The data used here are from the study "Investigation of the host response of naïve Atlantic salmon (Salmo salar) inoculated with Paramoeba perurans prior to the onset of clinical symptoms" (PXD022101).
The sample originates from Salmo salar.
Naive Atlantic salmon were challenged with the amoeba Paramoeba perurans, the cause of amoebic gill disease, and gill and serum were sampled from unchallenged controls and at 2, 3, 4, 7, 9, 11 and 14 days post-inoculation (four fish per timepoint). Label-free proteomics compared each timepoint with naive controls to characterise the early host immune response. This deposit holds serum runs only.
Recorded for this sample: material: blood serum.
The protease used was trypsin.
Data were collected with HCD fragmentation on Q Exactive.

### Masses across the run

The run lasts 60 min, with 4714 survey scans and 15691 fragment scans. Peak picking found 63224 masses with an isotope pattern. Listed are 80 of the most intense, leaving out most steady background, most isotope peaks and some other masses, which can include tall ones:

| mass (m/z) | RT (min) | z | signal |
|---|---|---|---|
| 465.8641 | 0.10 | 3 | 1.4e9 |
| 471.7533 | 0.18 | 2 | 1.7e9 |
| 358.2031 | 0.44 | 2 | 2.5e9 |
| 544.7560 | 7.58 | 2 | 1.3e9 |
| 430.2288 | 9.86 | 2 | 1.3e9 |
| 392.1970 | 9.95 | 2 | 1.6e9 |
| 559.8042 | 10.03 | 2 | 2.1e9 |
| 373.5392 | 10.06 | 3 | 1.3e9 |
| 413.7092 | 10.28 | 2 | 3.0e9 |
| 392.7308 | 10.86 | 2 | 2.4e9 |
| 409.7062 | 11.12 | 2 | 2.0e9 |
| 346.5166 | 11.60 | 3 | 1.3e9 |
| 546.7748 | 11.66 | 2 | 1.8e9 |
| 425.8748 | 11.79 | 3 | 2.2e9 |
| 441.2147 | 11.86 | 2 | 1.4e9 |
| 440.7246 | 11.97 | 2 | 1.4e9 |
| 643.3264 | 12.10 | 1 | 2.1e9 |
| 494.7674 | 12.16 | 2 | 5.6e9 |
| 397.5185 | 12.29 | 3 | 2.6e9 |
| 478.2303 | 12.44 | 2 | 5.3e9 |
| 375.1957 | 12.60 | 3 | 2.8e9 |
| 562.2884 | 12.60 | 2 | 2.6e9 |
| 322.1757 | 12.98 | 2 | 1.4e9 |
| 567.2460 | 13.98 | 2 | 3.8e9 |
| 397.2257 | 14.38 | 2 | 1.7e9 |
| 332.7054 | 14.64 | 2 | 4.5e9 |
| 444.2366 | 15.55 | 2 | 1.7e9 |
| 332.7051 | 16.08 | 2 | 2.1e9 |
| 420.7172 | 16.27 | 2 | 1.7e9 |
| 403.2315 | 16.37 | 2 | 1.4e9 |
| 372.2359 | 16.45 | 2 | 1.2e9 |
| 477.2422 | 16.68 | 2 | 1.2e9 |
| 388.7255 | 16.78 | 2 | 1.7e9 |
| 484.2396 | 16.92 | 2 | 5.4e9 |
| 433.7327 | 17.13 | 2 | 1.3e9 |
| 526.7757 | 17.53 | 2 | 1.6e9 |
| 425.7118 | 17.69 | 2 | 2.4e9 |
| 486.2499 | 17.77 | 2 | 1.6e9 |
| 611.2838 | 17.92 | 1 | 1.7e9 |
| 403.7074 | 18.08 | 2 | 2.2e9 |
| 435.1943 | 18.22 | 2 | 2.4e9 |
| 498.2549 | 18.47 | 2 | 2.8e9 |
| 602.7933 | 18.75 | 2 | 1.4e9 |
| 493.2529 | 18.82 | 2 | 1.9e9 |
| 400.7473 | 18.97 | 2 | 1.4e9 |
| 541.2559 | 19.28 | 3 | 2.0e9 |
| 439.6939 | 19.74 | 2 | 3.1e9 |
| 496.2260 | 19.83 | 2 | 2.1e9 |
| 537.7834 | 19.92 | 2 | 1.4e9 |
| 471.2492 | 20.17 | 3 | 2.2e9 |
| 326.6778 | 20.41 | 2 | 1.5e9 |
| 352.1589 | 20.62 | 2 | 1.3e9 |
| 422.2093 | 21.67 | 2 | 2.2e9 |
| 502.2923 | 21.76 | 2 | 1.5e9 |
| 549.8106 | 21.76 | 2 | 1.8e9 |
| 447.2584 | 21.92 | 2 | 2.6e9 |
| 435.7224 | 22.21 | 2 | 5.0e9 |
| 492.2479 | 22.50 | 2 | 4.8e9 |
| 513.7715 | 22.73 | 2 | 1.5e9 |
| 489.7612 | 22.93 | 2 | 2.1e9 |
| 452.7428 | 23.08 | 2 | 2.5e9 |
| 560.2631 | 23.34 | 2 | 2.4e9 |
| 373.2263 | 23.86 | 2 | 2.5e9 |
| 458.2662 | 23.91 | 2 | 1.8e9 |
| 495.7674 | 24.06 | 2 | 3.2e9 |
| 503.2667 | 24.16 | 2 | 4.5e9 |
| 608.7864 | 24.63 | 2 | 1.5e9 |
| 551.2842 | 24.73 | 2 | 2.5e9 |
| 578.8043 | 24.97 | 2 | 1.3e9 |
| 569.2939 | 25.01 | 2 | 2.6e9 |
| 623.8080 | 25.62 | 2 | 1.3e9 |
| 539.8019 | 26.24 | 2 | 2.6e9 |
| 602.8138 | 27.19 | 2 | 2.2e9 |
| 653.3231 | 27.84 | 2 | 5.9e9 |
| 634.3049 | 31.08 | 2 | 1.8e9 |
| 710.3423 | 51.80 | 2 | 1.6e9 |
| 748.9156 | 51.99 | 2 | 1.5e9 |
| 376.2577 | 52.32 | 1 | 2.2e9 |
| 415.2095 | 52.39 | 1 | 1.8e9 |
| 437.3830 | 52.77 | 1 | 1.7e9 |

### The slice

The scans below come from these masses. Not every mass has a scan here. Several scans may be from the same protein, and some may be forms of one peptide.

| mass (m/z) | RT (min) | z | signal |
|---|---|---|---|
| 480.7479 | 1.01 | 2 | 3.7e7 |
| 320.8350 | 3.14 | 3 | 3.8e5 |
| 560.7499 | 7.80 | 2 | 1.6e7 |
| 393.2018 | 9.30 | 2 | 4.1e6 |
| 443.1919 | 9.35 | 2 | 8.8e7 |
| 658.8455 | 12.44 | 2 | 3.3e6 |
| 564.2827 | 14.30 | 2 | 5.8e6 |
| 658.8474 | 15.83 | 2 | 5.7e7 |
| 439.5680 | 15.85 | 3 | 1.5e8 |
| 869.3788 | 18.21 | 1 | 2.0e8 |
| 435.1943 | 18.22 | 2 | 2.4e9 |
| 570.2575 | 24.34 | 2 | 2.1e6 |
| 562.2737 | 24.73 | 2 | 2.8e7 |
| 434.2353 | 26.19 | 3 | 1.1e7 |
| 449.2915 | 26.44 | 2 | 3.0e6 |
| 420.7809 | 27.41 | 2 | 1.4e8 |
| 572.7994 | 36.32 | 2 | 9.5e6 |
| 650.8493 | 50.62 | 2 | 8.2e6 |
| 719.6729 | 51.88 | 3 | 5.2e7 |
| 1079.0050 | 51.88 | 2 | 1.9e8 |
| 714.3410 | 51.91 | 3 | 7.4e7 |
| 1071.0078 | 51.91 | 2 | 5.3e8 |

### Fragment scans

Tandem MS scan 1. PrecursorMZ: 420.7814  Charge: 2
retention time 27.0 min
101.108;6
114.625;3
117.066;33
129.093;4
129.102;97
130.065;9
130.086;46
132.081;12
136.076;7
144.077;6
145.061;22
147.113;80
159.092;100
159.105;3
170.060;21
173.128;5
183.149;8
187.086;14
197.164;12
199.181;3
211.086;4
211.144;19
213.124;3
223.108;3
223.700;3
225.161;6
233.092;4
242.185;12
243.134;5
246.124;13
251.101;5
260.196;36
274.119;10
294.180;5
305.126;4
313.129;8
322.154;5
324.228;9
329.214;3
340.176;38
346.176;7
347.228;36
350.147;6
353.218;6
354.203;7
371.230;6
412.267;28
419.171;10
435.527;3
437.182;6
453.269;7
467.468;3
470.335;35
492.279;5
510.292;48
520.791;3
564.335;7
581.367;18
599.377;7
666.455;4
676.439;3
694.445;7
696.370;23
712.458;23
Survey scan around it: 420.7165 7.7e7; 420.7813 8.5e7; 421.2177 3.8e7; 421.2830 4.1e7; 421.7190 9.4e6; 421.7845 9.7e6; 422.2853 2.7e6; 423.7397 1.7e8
Suggested sequence: KLEPLIK
Confidence: confident, 99%
Competing matches: none
Peaks accounted for: 147.113 y1 +K | 260.196 y2 +I | 470.335 y4 +PL | 599.377 y5 +E | 712.458 y6 +L | 242.185 b2 +KL | 371.230 b3 +E | 581.367 b5 +PL | 694.445 b6 +I | 129.102 y1-H2O | 130.086 y1-NH3 | 225.161 b2-NH3 | 353.218 b3-H2O | 354.203 b3-NH3 | 564.335 b5-NH3 | 676.439 b6-H2O | 101.108 a1 | 666.455 a6 | 412.267 parent-NH3(2+) | 324.228 PLI internal | 453.269 LEPL internal

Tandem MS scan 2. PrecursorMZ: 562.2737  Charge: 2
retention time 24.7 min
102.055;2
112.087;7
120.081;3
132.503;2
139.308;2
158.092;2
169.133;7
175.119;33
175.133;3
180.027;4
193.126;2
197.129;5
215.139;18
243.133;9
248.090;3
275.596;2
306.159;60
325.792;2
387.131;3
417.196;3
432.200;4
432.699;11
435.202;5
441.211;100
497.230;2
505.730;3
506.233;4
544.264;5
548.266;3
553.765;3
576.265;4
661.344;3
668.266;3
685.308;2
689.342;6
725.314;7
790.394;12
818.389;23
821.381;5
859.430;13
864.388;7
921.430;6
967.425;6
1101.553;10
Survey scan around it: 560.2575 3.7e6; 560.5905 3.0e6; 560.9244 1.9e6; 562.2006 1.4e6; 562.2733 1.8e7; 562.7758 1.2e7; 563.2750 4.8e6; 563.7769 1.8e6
Suggested sequence: IEPVVEEMR, carrying a sodium ion in place of a proton (+21.982 Da) at an undetermined site
Confidence: probable, 90%
Competing matches: none
Peaks accounted for: 175.119 y1 +R | 306.159 y2 +M | 435.202 y3 +E | 441.211 y7(2+) | 505.730 y8(2+) +E | 243.133 b2 +IE | 689.342 b6 | 818.389 b7 +E | 158.092 y1-NH3 | 668.266 y5-NH3 | 864.388 y7-NH3 | 432.699 y7-NH3(2+) | 215.139 a2 | 790.394 a7 | 553.765 parent-NH3(2+) | 169.133 PV-CO internal | 197.129 PV internal | 576.265 PVVE(na)E internal | 102.055 Imm-E | 112.087 Imm-R-NH3 | 506.233 y8(2+) iso1

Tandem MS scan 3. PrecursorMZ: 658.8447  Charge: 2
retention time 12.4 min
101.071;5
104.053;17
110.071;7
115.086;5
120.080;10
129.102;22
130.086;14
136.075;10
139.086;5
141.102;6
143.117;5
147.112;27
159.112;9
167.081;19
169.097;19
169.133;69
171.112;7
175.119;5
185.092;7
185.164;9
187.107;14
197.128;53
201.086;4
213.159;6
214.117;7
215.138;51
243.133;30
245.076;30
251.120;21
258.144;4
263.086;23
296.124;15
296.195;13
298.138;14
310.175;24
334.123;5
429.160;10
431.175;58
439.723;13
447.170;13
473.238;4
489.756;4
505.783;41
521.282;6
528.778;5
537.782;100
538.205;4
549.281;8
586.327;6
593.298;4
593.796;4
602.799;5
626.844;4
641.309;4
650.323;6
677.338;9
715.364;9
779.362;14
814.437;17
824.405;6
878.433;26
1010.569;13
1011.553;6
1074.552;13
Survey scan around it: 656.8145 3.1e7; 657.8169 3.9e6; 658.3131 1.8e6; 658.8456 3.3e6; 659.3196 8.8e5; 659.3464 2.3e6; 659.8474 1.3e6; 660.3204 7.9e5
Suggested sequence: IEPVVEEM(ox)RAK
Confidence: confident, 99%
Competing matches: none
Peaks accounted for: 147.112 y1 +K | 521.282 y4 +M(ox)RA | 650.323 y5 +E | 779.362 y6 +E | 878.433 y7 +V | 439.723 y7(2+) | 1074.552 y9 +PV | 537.782 y9(2+) | 243.133 b2 +IE | 129.102 y1-H2O | 130.086 y1-NH3 | 586.327 y5-CH4SO | 715.364 y6-CH4SO | 814.437 y7-CH4SO | 505.783 y9-CH4SO(2+) | 528.778 y9-H2O(2+) | 593.298 y10-H2O(2+) | 593.796 y10-NH3(2+) | 215.138 a2 | 626.844 parent-CH4SO(2+) | 296.195 PVV internal | 104.053 Imm-M

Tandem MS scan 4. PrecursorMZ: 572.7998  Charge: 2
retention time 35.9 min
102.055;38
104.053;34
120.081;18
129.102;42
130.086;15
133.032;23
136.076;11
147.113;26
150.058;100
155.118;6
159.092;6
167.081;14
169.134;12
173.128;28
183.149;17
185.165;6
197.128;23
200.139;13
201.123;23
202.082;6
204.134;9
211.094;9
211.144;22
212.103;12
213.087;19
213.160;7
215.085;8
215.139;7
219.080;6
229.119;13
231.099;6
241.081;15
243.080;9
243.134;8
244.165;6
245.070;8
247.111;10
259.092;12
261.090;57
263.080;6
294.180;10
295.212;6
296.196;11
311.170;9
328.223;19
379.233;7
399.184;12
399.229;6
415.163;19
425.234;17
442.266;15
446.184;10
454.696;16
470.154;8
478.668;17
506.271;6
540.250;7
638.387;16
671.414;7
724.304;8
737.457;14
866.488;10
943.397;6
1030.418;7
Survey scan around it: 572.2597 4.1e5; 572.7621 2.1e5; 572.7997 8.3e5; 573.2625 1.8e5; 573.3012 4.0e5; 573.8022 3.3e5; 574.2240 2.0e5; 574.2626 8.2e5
Suggested sequence: AKIEPVVEEM
Confidence: confident, 99%
Competing matches: none
Peaks accounted for: 150.058 y1 +M | 200.139 b2 +AK | 442.266 b4 +IE | 638.387 b6 +PV | 737.457 b7 +V | 261.090 y2-H2O | 295.212 b3-H2O | 296.196 b3-NH3 | 102.055 Imm-E | 104.053 Imm-M

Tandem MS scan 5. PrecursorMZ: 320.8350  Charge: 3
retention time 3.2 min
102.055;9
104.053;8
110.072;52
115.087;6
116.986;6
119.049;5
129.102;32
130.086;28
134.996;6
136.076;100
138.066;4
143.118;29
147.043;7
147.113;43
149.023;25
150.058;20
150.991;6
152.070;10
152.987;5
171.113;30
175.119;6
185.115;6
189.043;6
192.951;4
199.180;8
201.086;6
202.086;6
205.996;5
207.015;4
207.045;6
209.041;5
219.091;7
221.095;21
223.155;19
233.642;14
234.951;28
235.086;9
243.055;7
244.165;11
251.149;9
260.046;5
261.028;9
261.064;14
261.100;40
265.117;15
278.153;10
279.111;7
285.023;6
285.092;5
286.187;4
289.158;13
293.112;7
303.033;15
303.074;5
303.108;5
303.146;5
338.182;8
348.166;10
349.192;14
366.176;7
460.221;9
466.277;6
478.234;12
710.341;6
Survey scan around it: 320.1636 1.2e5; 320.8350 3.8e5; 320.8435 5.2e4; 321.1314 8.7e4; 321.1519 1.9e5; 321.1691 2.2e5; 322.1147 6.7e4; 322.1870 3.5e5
Suggested sequence: HIDEYRK
Confidence: probable, 85%
Competing matches: none
Peaks accounted for: 147.113 y1 +K | 466.277 y3 +YR | 233.642 y3(2+) | 710.341 y5 +DE | 251.149 b2 +HI | 366.176 b3 +D | 129.102 y1-H2O | 130.086 y1-NH3 | 286.187 y2-NH3 | 289.158 y4-H2O(2+) | 348.166 b3-H2O | 223.155 a2 | 338.182 a3 | 102.055 Imm-E | 110.072 Imm-H | 136.076 Imm-Y

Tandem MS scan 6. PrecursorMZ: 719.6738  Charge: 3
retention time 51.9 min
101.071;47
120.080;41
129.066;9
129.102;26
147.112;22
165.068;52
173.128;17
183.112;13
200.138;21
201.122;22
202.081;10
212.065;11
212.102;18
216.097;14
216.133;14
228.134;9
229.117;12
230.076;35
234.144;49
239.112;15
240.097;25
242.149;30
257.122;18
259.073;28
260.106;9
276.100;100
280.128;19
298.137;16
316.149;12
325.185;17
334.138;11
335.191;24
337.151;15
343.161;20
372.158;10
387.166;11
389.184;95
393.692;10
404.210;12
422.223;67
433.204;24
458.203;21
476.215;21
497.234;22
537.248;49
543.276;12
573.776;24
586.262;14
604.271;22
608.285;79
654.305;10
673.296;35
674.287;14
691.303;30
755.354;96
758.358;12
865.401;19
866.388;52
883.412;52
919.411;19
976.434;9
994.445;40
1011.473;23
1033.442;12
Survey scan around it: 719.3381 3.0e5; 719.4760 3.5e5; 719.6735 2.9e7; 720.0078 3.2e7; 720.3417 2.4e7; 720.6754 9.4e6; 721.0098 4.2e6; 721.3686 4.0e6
Suggested sequence: M(ox)QLSQSLDNLQQFADSTSK
Confidence: confident, 99%
Competing matches: none
Peaks accounted for: 147.112 y1 +K | 234.144 y2 +S | 335.191 y3 +T | 422.223 y4 +S | 537.248 y5 +D | 608.285 y6 +A | 755.354 y7 +F | 883.412 y8 +Q | 1011.473 y9 +Q | 276.100 b2 +M(ox)Q | 389.184 b3 +L | 476.215 b4 +S | 604.271 b5 +Q | 691.303 b6 +S | 919.411 b8 +LD | 129.102 y1-H2O | 216.133 y2-H2O | 404.210 y4-H2O | 865.401 y8-H2O | 866.388 y8-NH3 | 433.204 y8-H2O(2+) | 994.445 y9-NH3 | 497.234 y9-H2O(2+) | 212.102 b2-CH4SO | 259.073 b2-NH3 | 325.185 b3-CH4SO | 372.158 b3-NH3 | 458.203 b4-H2O | 586.262 b5-H2O | 673.296 b6-H2O | 173.128 LS-CO internal | 183.112 LS-H2O internal | 200.138 NL-CO internal | 201.122 LS internal | 202.081 DN-CO internal | 216.097 SQ internal | 228.134 NL internal | 229.117 LD internal | 230.076 DN internal | 242.149 QL internal | 257.122 QQ internal | 298.137 SLD-H2O internal | 316.149 SLD internal | 334.138 FAD internal | 343.161 LDN internal | 101.071 Imm-Q | 120.080 Imm-F

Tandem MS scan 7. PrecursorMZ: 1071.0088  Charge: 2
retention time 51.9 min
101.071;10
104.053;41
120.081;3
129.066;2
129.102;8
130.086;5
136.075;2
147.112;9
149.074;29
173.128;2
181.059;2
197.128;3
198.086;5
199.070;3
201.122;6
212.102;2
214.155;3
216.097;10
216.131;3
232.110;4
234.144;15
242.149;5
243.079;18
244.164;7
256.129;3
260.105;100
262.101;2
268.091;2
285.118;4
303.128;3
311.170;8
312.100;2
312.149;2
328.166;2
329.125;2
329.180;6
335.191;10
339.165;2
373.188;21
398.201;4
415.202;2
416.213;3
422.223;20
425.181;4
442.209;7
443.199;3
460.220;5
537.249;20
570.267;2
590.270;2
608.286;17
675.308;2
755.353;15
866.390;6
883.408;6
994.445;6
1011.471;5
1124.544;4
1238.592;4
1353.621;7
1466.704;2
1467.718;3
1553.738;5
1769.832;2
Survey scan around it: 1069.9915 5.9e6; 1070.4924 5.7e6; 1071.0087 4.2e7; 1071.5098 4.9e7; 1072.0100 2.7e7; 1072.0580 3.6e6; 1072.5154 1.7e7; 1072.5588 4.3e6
Compared with scan 6, this peptide measures about 16.00 Da lighter. The peaks in common include scan 6's y2, y3, y4, y5, y6, y7, y8 and y9. Moved by the same mass: scan 6's b2 to 260.105, b3 to 373.188, b4 to 460.220, b6 to 675.308.
Suggested sequence: MQLSQSLDNLQQFADSTSK
Confidence: confident, 99%
Competing matches: none
Peaks accounted for: 147.112 y1 +K | 234.144 y2 +S | 335.191 y3 +T | 422.223 y4 +S | 537.249 y5 +D | 608.286 y6 +A | 755.353 y7 +F | 883.408 y8 +Q | 1011.471 y9 +Q | 1124.544 y10 +L | 1238.592 y11 +N | 1353.621 y12 +D | 1466.704 y13 +L | 1553.738 y14 +S | 260.105 b2 +MQ | 373.188 b3 +L | 460.220 b4 +S | 675.308 b6 +QS | 129.102 y1-H2O | 130.086 y1-NH3 | 216.131 y2-H2O | 590.270 y6-H2O | 866.390 y8-NH3 | 994.445 y9-NH3 | 243.079 b2-NH3 | 442.209 b4-H2O | 443.199 b4-NH3 | 570.267 b5-H2O | 232.110 a2 | 173.128 LS-CO internal | 198.086 SQ-H2O internal | 201.122 LS internal | 214.155 QL-CO internal | 216.097 SQ internal | 242.149 QL internal | 285.118 SQS-H2O internal | 303.128 SQS internal | 311.170 QLS-H2O internal | 329.180 QLS internal | 416.213 LSQS internal | 101.071 Imm-Q | 104.053 Imm-M | 120.081 Imm-F | 1467.718 y13 iso1

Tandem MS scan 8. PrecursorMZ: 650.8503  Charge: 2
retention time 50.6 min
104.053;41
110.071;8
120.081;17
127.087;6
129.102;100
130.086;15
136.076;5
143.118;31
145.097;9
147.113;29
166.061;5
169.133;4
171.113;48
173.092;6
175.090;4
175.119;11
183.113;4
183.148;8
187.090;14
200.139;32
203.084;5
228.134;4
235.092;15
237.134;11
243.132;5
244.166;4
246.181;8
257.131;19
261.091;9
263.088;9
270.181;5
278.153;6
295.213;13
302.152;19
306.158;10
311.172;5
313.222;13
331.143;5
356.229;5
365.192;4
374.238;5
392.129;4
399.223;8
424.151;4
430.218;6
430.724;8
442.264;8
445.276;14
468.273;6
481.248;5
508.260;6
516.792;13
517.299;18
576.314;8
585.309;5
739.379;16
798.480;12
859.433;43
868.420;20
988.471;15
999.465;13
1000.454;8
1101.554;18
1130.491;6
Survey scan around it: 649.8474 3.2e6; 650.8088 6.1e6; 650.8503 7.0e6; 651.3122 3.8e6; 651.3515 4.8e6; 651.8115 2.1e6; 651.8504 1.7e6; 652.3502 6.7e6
Relative to scan 4, this peptide measures about 156.10 Da heavier. Recurring here: that scan's b2 and b4. Shifted by that mass: that scan's y1 to 306.158 (y2 here).
Suggested sequence: AKIEPVVEEMR
Confidence: confident, 99%
Competing matches: none
Peaks accounted for: 175.119 y1 +R | 306.158 y2 +M | 859.433 y7 | 430.218 y7(2+) | 988.471 y8 +E | 1101.554 y9 +I | 200.139 b2 +AK | 313.222 b3 +I | 442.264 b4 +E | 183.113 b2-NH3 | 295.213 b3-H2O | 104.053 Imm-M
Another precursor seems to contribute: VAMMEYMAQVK, charge 2, m/z 650.81; its peaks: 147.113 y1 | 171.113 b2 | 246.181 y2 | 302.152 b3 | 374.238 y3 | 445.276 y4 | 576.314 y5 | 739.379 y6 | 868.420 y7 | 999.465 y8

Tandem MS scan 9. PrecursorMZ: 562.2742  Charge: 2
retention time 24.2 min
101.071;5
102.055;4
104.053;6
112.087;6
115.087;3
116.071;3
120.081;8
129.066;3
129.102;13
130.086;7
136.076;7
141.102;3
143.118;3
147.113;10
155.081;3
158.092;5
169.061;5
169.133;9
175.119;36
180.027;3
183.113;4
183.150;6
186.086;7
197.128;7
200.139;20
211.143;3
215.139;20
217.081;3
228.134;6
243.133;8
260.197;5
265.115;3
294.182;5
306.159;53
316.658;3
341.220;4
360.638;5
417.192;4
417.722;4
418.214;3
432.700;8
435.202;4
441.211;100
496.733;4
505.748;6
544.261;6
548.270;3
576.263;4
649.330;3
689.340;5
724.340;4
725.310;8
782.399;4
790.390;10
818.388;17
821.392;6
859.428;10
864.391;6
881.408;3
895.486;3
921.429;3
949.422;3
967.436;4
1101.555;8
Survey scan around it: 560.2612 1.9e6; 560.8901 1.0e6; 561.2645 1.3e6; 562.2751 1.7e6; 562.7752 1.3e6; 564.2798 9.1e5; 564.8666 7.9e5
Same precursor as scan 2. A modification may sit on another residue here, which would move the fragments between the two sites. Recurring here: scan 2's b6, b7, y1, y2 and y3.
Suggested sequence: IEPVVEEMR with a sodium ion in place of a proton (+21.982 Da) (unlocalised)
Confidence: probable, 90%
Competing matches: none
Peaks accounted for: 175.119 y1 +R | 306.159 y2 +M | 435.202 y3 +E | 859.428 y7 | 265.115 b2 +IE(na) | 689.340 b6 | 818.388 b7 +E | 949.422 b8 +M | 158.092 y1-NH3 | 417.192 y3-H2O | 496.733 y8-H2O(2+) | 790.390 a7 | 921.429 a8 | 102.055 Imm-E | 104.053 Imm-M | 112.087 Imm-R-NH3

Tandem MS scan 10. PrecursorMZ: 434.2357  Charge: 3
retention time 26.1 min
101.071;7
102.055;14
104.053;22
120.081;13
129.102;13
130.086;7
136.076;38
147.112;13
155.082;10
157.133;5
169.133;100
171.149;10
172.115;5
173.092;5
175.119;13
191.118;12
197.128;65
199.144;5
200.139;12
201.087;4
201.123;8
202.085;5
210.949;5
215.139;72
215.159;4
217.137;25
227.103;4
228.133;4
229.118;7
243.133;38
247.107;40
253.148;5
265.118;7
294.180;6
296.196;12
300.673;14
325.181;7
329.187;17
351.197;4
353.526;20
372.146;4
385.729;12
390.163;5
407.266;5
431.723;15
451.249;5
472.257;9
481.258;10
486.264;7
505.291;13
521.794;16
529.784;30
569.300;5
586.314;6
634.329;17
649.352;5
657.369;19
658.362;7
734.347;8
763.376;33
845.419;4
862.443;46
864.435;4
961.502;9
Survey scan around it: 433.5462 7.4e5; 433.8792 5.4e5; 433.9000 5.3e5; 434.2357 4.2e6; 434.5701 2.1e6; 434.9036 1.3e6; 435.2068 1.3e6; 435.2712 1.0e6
Against scan 3, the neutral mass is about 15.99 Da lighter. The peaks in common include scan 3's b2 and y1. Moved by the same mass, divided by the ion's charge: that scan's y4 to 505.291, y5 to 634.329, y6 to 763.376, y7 to 862.443, y7(2+) to 431.723.
Suggested sequence: IEPVVEEMRAK
Confidence: confident, 99%
Competing matches: none
Peaks accounted for: 147.112 y1 +K | 505.291 y4 +MRA | 253.148 y4(2+) | 634.329 y5 +E | 763.376 y6 +E | 862.443 y7 +V | 431.723 y7(2+) | 961.502 y8 +V | 481.258 y8(2+) | 529.784 y9(2+) +P | 353.526 y9(3+) | 243.133 b2 +IE | 129.102 y1-H2O | 130.086 y1-NH3 | 200.139 y2-H2O | 201.123 y2-NH3 | 845.419 y7-NH3 | 472.257 y8-H2O(2+) | 649.352 b6-H2O | 215.139 a2 | 296.196 PVV internal | 102.055 Imm-E | 104.053 Imm-M

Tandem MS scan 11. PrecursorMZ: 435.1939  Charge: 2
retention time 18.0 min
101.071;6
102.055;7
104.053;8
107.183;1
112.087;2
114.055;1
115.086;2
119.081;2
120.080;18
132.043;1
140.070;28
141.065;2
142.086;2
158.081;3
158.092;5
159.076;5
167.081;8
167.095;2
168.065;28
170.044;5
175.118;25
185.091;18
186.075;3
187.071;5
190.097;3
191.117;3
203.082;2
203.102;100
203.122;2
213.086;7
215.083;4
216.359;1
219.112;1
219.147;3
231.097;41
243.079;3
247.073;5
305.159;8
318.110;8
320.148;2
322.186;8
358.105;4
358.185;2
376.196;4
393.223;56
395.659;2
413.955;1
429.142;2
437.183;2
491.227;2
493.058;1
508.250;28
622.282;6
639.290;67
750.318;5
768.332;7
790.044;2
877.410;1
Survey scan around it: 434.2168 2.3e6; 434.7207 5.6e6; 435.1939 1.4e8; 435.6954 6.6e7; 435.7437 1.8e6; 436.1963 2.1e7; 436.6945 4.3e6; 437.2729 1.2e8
Suggested sequence: TEMDAFR
Confidence: confident, 99%
Competing matches: none
Peaks accounted for: 175.118 y1 +R | 322.186 y2 +F | 393.223 y3 +A | 508.250 y4 +D | 639.290 y5 +M | 320.148 y5(2+) | 768.332 y6 +E | 231.097 b2 +TE | 158.092 y1-NH3 | 305.159 y2-NH3 | 376.196 y3-NH3 | 491.227 y4-NH3 | 750.318 y6-H2O | 213.086 b2-H2O | 203.102 a2 | 159.076 DA-CO internal | 187.071 DA internal | 191.117 AF-CO internal | 219.112 AF internal | 247.073 MD internal | 318.110 MDA internal | 102.055 Imm-E | 104.053 Imm-M | 112.087 Imm-R-NH3 | 120.080 Imm-F

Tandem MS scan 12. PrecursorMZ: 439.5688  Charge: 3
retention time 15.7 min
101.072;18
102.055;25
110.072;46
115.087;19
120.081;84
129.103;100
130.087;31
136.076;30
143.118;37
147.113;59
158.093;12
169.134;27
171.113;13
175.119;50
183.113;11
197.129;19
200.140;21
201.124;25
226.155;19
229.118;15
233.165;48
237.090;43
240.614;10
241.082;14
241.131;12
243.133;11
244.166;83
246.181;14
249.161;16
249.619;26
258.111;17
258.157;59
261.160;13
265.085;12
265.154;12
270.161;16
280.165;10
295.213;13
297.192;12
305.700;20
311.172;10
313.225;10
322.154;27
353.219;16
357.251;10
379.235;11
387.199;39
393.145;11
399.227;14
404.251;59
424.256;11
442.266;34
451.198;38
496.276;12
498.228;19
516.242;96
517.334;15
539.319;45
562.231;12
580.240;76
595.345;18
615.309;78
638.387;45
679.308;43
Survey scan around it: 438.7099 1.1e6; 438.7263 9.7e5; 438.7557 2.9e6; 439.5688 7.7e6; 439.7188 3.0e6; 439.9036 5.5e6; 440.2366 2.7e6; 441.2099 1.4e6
Against scan 8, the neutral mass is about 16.00 Da heavier. Recurring here: that scan's b2, b3, b4 and y1. Moved by the same mass: that scan's y2 to 322.154.
Suggested sequence: AKIEPVVEEM(ox)R
Confidence: confident, 99%
Competing matches: none
Peaks accounted for: 175.119 y1 +R | 322.154 y2 +M(ox) | 451.198 y3 +E | 580.240 y4 +E | 679.308 y5 +V | 200.140 b2 +AK | 313.225 b3 +I | 442.266 b4 +E | 539.319 b5 +P | 270.161 b5(2+) | 638.387 b6 +V | 158.093 y1-NH3 | 258.157 y2-CH4SO | 387.199 y3-CH4SO | 516.242 y4-CH4SO | 562.231 y4-H2O | 615.309 y5-CH4SO | 183.113 b2-NH3 | 295.213 b3-H2O | 424.256 b4-H2O | 261.160 b5-H2O(2+) | 102.055 Imm-E

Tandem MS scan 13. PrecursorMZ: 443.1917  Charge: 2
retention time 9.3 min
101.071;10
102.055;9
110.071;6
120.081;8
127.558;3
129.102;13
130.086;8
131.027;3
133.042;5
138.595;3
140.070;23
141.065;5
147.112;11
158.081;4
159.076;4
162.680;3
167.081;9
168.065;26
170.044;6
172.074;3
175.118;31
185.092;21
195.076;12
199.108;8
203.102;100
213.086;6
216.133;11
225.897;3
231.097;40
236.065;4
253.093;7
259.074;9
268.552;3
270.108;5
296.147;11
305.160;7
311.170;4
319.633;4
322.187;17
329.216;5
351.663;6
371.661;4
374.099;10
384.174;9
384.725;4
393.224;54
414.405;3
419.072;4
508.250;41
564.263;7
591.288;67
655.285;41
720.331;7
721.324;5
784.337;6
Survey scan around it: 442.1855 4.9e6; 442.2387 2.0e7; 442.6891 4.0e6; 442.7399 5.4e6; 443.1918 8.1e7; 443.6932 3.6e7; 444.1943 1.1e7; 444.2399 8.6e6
Against scan 11, the neutral mass is about 16.00 Da heavier. Recurring here: that scan's b2, y1, y2, y3 and y4. Moved by the same mass: that scan's y5 to 655.285.
Suggested sequence: TEM(ox)DAFR
Confidence: confident, 99%
Competing matches: none
Peaks accounted for: 175.118 y1 +R | 322.187 y2 +F | 393.224 y3 +A | 508.250 y4 +D | 655.285 y5 +M(ox) | 231.097 b2 +TE | 305.160 y2-NH3 | 591.288 y5-CH4SO | 319.633 y5-NH3(2+) | 720.331 y6-CH4SO | 213.086 b2-H2O | 203.102 a2 | 102.055 Imm-E | 120.081 Imm-F

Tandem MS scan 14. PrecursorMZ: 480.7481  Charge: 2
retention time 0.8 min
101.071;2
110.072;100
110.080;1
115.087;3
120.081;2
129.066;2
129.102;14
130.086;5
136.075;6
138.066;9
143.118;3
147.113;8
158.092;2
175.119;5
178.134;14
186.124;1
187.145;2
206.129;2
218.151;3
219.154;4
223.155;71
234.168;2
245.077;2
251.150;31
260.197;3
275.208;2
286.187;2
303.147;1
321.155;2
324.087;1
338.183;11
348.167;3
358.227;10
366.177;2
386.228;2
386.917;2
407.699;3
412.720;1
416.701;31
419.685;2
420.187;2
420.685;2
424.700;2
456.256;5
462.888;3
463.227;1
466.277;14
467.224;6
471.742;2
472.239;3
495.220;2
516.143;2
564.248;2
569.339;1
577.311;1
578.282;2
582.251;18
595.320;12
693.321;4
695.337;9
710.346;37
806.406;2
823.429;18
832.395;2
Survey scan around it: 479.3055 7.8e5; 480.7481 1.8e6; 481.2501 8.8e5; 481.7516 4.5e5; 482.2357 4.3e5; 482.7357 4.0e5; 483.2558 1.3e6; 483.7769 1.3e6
Same neutral mass as scan 5, in a different charge state, but 2 min earlier. Shared peaks include scan 5's b2, b3, y1, y3 and y5.
Suggested sequence: HIDEYRK
Confidence: confident, 99%
Competing matches: none
Peaks accounted for: 147.113 y1 +K | 466.277 y3 +YR | 595.320 y4 +E | 710.346 y5 +D | 823.429 y6 +I | 251.150 b2 +HI | 366.177 b3 +D | 495.220 b4 +E | 407.699 b6(2+) +YR | 129.102 y1-H2O | 130.086 y1-NH3 | 286.187 y2-NH3 | 577.311 y4-H2O | 693.321 y5-NH3 | 806.406 y6-NH3 | 348.167 b3-H2O | 223.155 a2 | 338.183 a3 | 467.224 a4 | 471.742 parent-H2O(2+) | 472.239 parent-NH3(2+) | 245.077 DE internal | 110.072 Imm-H | 136.075 Imm-Y

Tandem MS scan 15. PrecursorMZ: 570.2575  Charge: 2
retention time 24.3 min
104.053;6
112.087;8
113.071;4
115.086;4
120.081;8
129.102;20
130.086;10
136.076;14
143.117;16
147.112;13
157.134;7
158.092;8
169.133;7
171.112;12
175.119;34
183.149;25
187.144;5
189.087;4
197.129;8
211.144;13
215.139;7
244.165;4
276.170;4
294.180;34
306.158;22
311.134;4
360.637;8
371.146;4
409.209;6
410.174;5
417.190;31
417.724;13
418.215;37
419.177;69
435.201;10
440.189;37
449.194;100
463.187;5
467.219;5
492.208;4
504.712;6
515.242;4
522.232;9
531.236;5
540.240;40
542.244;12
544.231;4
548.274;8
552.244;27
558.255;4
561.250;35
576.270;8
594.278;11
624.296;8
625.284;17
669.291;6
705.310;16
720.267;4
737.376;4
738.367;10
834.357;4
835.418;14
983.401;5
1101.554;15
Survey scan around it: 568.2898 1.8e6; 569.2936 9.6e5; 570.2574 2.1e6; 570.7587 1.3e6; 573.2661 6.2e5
Against scan 9, the neutral mass is about 15.97 Da heavier. Recurring here: scan 9's y1, y2 and y3. Shifted by that mass: that scan's b6 to 705.310, b7 to 834.357.
Suggested sequence: IEPVVEEMR + a calcium ion in place of two protons (+37.947 Da) (site open)
Confidence: probable, 90%
Competing matches: none
Peaks accounted for: 175.119 y1 +R | 306.158 y2 +M | 435.201 y3 +E | 576.270 b5 | 705.310 b6 +E | 834.357 b7 +E | 158.092 y1-NH3 | 417.190 y3-H2O | 504.712 y8-H2O(2+) | 558.255 b5-H2O | 548.274 a5 | 561.250 parent-H2O(2+) | 463.187 E(ca)PVV internal | 104.053 Imm-M | 112.087 Imm-R-NH3

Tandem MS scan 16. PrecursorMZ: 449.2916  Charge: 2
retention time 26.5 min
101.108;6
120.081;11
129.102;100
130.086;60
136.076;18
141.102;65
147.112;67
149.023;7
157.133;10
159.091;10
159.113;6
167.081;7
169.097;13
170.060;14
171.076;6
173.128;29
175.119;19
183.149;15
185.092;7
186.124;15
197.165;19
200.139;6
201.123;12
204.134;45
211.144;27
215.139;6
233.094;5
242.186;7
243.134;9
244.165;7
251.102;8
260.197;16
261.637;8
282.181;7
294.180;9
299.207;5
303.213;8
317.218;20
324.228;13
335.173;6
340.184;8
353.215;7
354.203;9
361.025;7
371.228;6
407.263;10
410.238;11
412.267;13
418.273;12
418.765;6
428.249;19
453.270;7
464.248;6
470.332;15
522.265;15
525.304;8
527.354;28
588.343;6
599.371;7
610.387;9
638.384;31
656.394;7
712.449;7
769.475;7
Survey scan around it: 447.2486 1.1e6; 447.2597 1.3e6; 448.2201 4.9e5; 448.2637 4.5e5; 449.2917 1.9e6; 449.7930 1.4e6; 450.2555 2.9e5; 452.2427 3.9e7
Against scan 1, the neutral mass is about 57.02 Da heavier. The peaks in common include scan 1's y1, y2, y4, y5 and y6. Shifted by that mass: that scan's b2 to 299.207, b3 to 428.249, b5 to 638.384.
Suggested sequence: K(cam)LEPLIK
Confidence: likely, 70%
Competing matches: none
Peaks accounted for: 147.112 y1 +K | 260.197 y2 +I | 470.332 y4 +PL | 599.371 y5 +E | 712.449 y6 +L | 299.207 b2 +K(cam)L | 428.249 b3 +E | 525.304 b4 +P | 638.384 b5 +L | 129.102 y1-H2O | 130.086 y1-NH3 | 242.186 y2-H2O | 282.181 b2-NH3 | 410.238 b3-H2O | 610.387 a5 | 324.228 PLI internal | 340.184 LEP internal | 453.270 LEPL internal | 101.108 Imm-K

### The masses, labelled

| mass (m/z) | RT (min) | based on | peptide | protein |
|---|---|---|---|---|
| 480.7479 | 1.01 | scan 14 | HIDEYRK | Apolipoprotein A-I isoform X1 (A0A1S3NQ06) |
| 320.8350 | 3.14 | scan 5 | HIDEYRK | Apolipoprotein A-I isoform X1 (A0A1S3NQ06) |
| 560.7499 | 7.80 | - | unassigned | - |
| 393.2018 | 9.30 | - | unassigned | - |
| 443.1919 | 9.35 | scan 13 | TEM(ox)DAFR | Apolipoprotein A-I isoform X1 (A0A1S3NQ06) |
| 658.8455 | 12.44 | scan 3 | IEPVVEEM(ox)RAK | Apolipoprotein A-I isoform X1 (A0A1S3NQ06) |
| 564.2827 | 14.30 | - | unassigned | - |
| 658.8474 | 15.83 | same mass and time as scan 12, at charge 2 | AKIEPVVEEM(ox)R | Apolipoprotein A-I isoform X1 (A0A1S3NQ06) |
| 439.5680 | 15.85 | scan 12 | AKIEPVVEEM(ox)R | Apolipoprotein A-I isoform X1 (A0A1S3NQ06) |
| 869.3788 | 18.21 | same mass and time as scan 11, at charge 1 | TEMDAFR | Apolipoprotein A-I isoform X1 (A0A1S3NQ06) |
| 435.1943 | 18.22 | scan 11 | TEMDAFR | Apolipoprotein A-I isoform X1 (A0A1S3NQ06) |
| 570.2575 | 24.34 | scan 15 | IEPVVEEMR, carrying a calcium ion in place of two protons (+37.947 Da) at an undetermined site | Apolipoprotein A-I isoform X1 (A0A1S3NQ06) |
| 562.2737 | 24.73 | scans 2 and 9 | IEPVVEEMR with a sodium ion in place of a proton (+21.982 Da) (unlocalised) | Apolipoprotein A-I isoform X1 (A0A1S3NQ06) |
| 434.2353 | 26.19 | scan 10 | IEPVVEEMRAK | Apolipoprotein A-I isoform X1 (A0A1S3NQ06) |
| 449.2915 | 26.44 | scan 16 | K(cam)LEPLIK (uncertain) | Apolipoprotein A-I isoform X1 (A0A1S3NQ06), if the peptide is right |
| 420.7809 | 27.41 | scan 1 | KLEPLIK | Apolipoprotein A-I isoform X1 (A0A1S3NQ06) |
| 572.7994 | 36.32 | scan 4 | AKIEPVVEEM | Apolipoprotein A-I isoform X1 (A0A1S3NQ06) |
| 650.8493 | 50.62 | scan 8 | AKIEPVVEEMR | Apolipoprotein A-I isoform X1 (A0A1S3NQ06) |
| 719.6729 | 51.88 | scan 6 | M(ox)QLSQSLDNLQQFADSTSK | Apolipoprotein A-I isoform X1 (A0A1S3NQ06) |
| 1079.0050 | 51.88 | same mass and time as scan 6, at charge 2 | M(ox)QLSQSLDNLQQFADSTSK | Apolipoprotein A-I isoform X1 (A0A1S3NQ06) |
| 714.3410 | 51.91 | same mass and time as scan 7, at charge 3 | MQLSQSLDNLQQFADSTSK | Apolipoprotein A-I isoform X1 (A0A1S3NQ06) |
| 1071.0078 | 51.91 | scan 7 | MQLSQSLDNLQQFADSTSK | Apolipoprotein A-I isoform X1 (A0A1S3NQ06) |

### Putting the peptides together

- Scans 1, 2, 3, 4, 5, 6, 7, 8, 9, 10, 11, 12, 13, 14 and 15: 8 peptides of Apolipoprotein A-I isoform X1 (LOC100136573, A0A1S3NQ06). These scans cover residues 64-82, 131-144 and 152-171 of its 262 residues. Scan 16 may belong here too.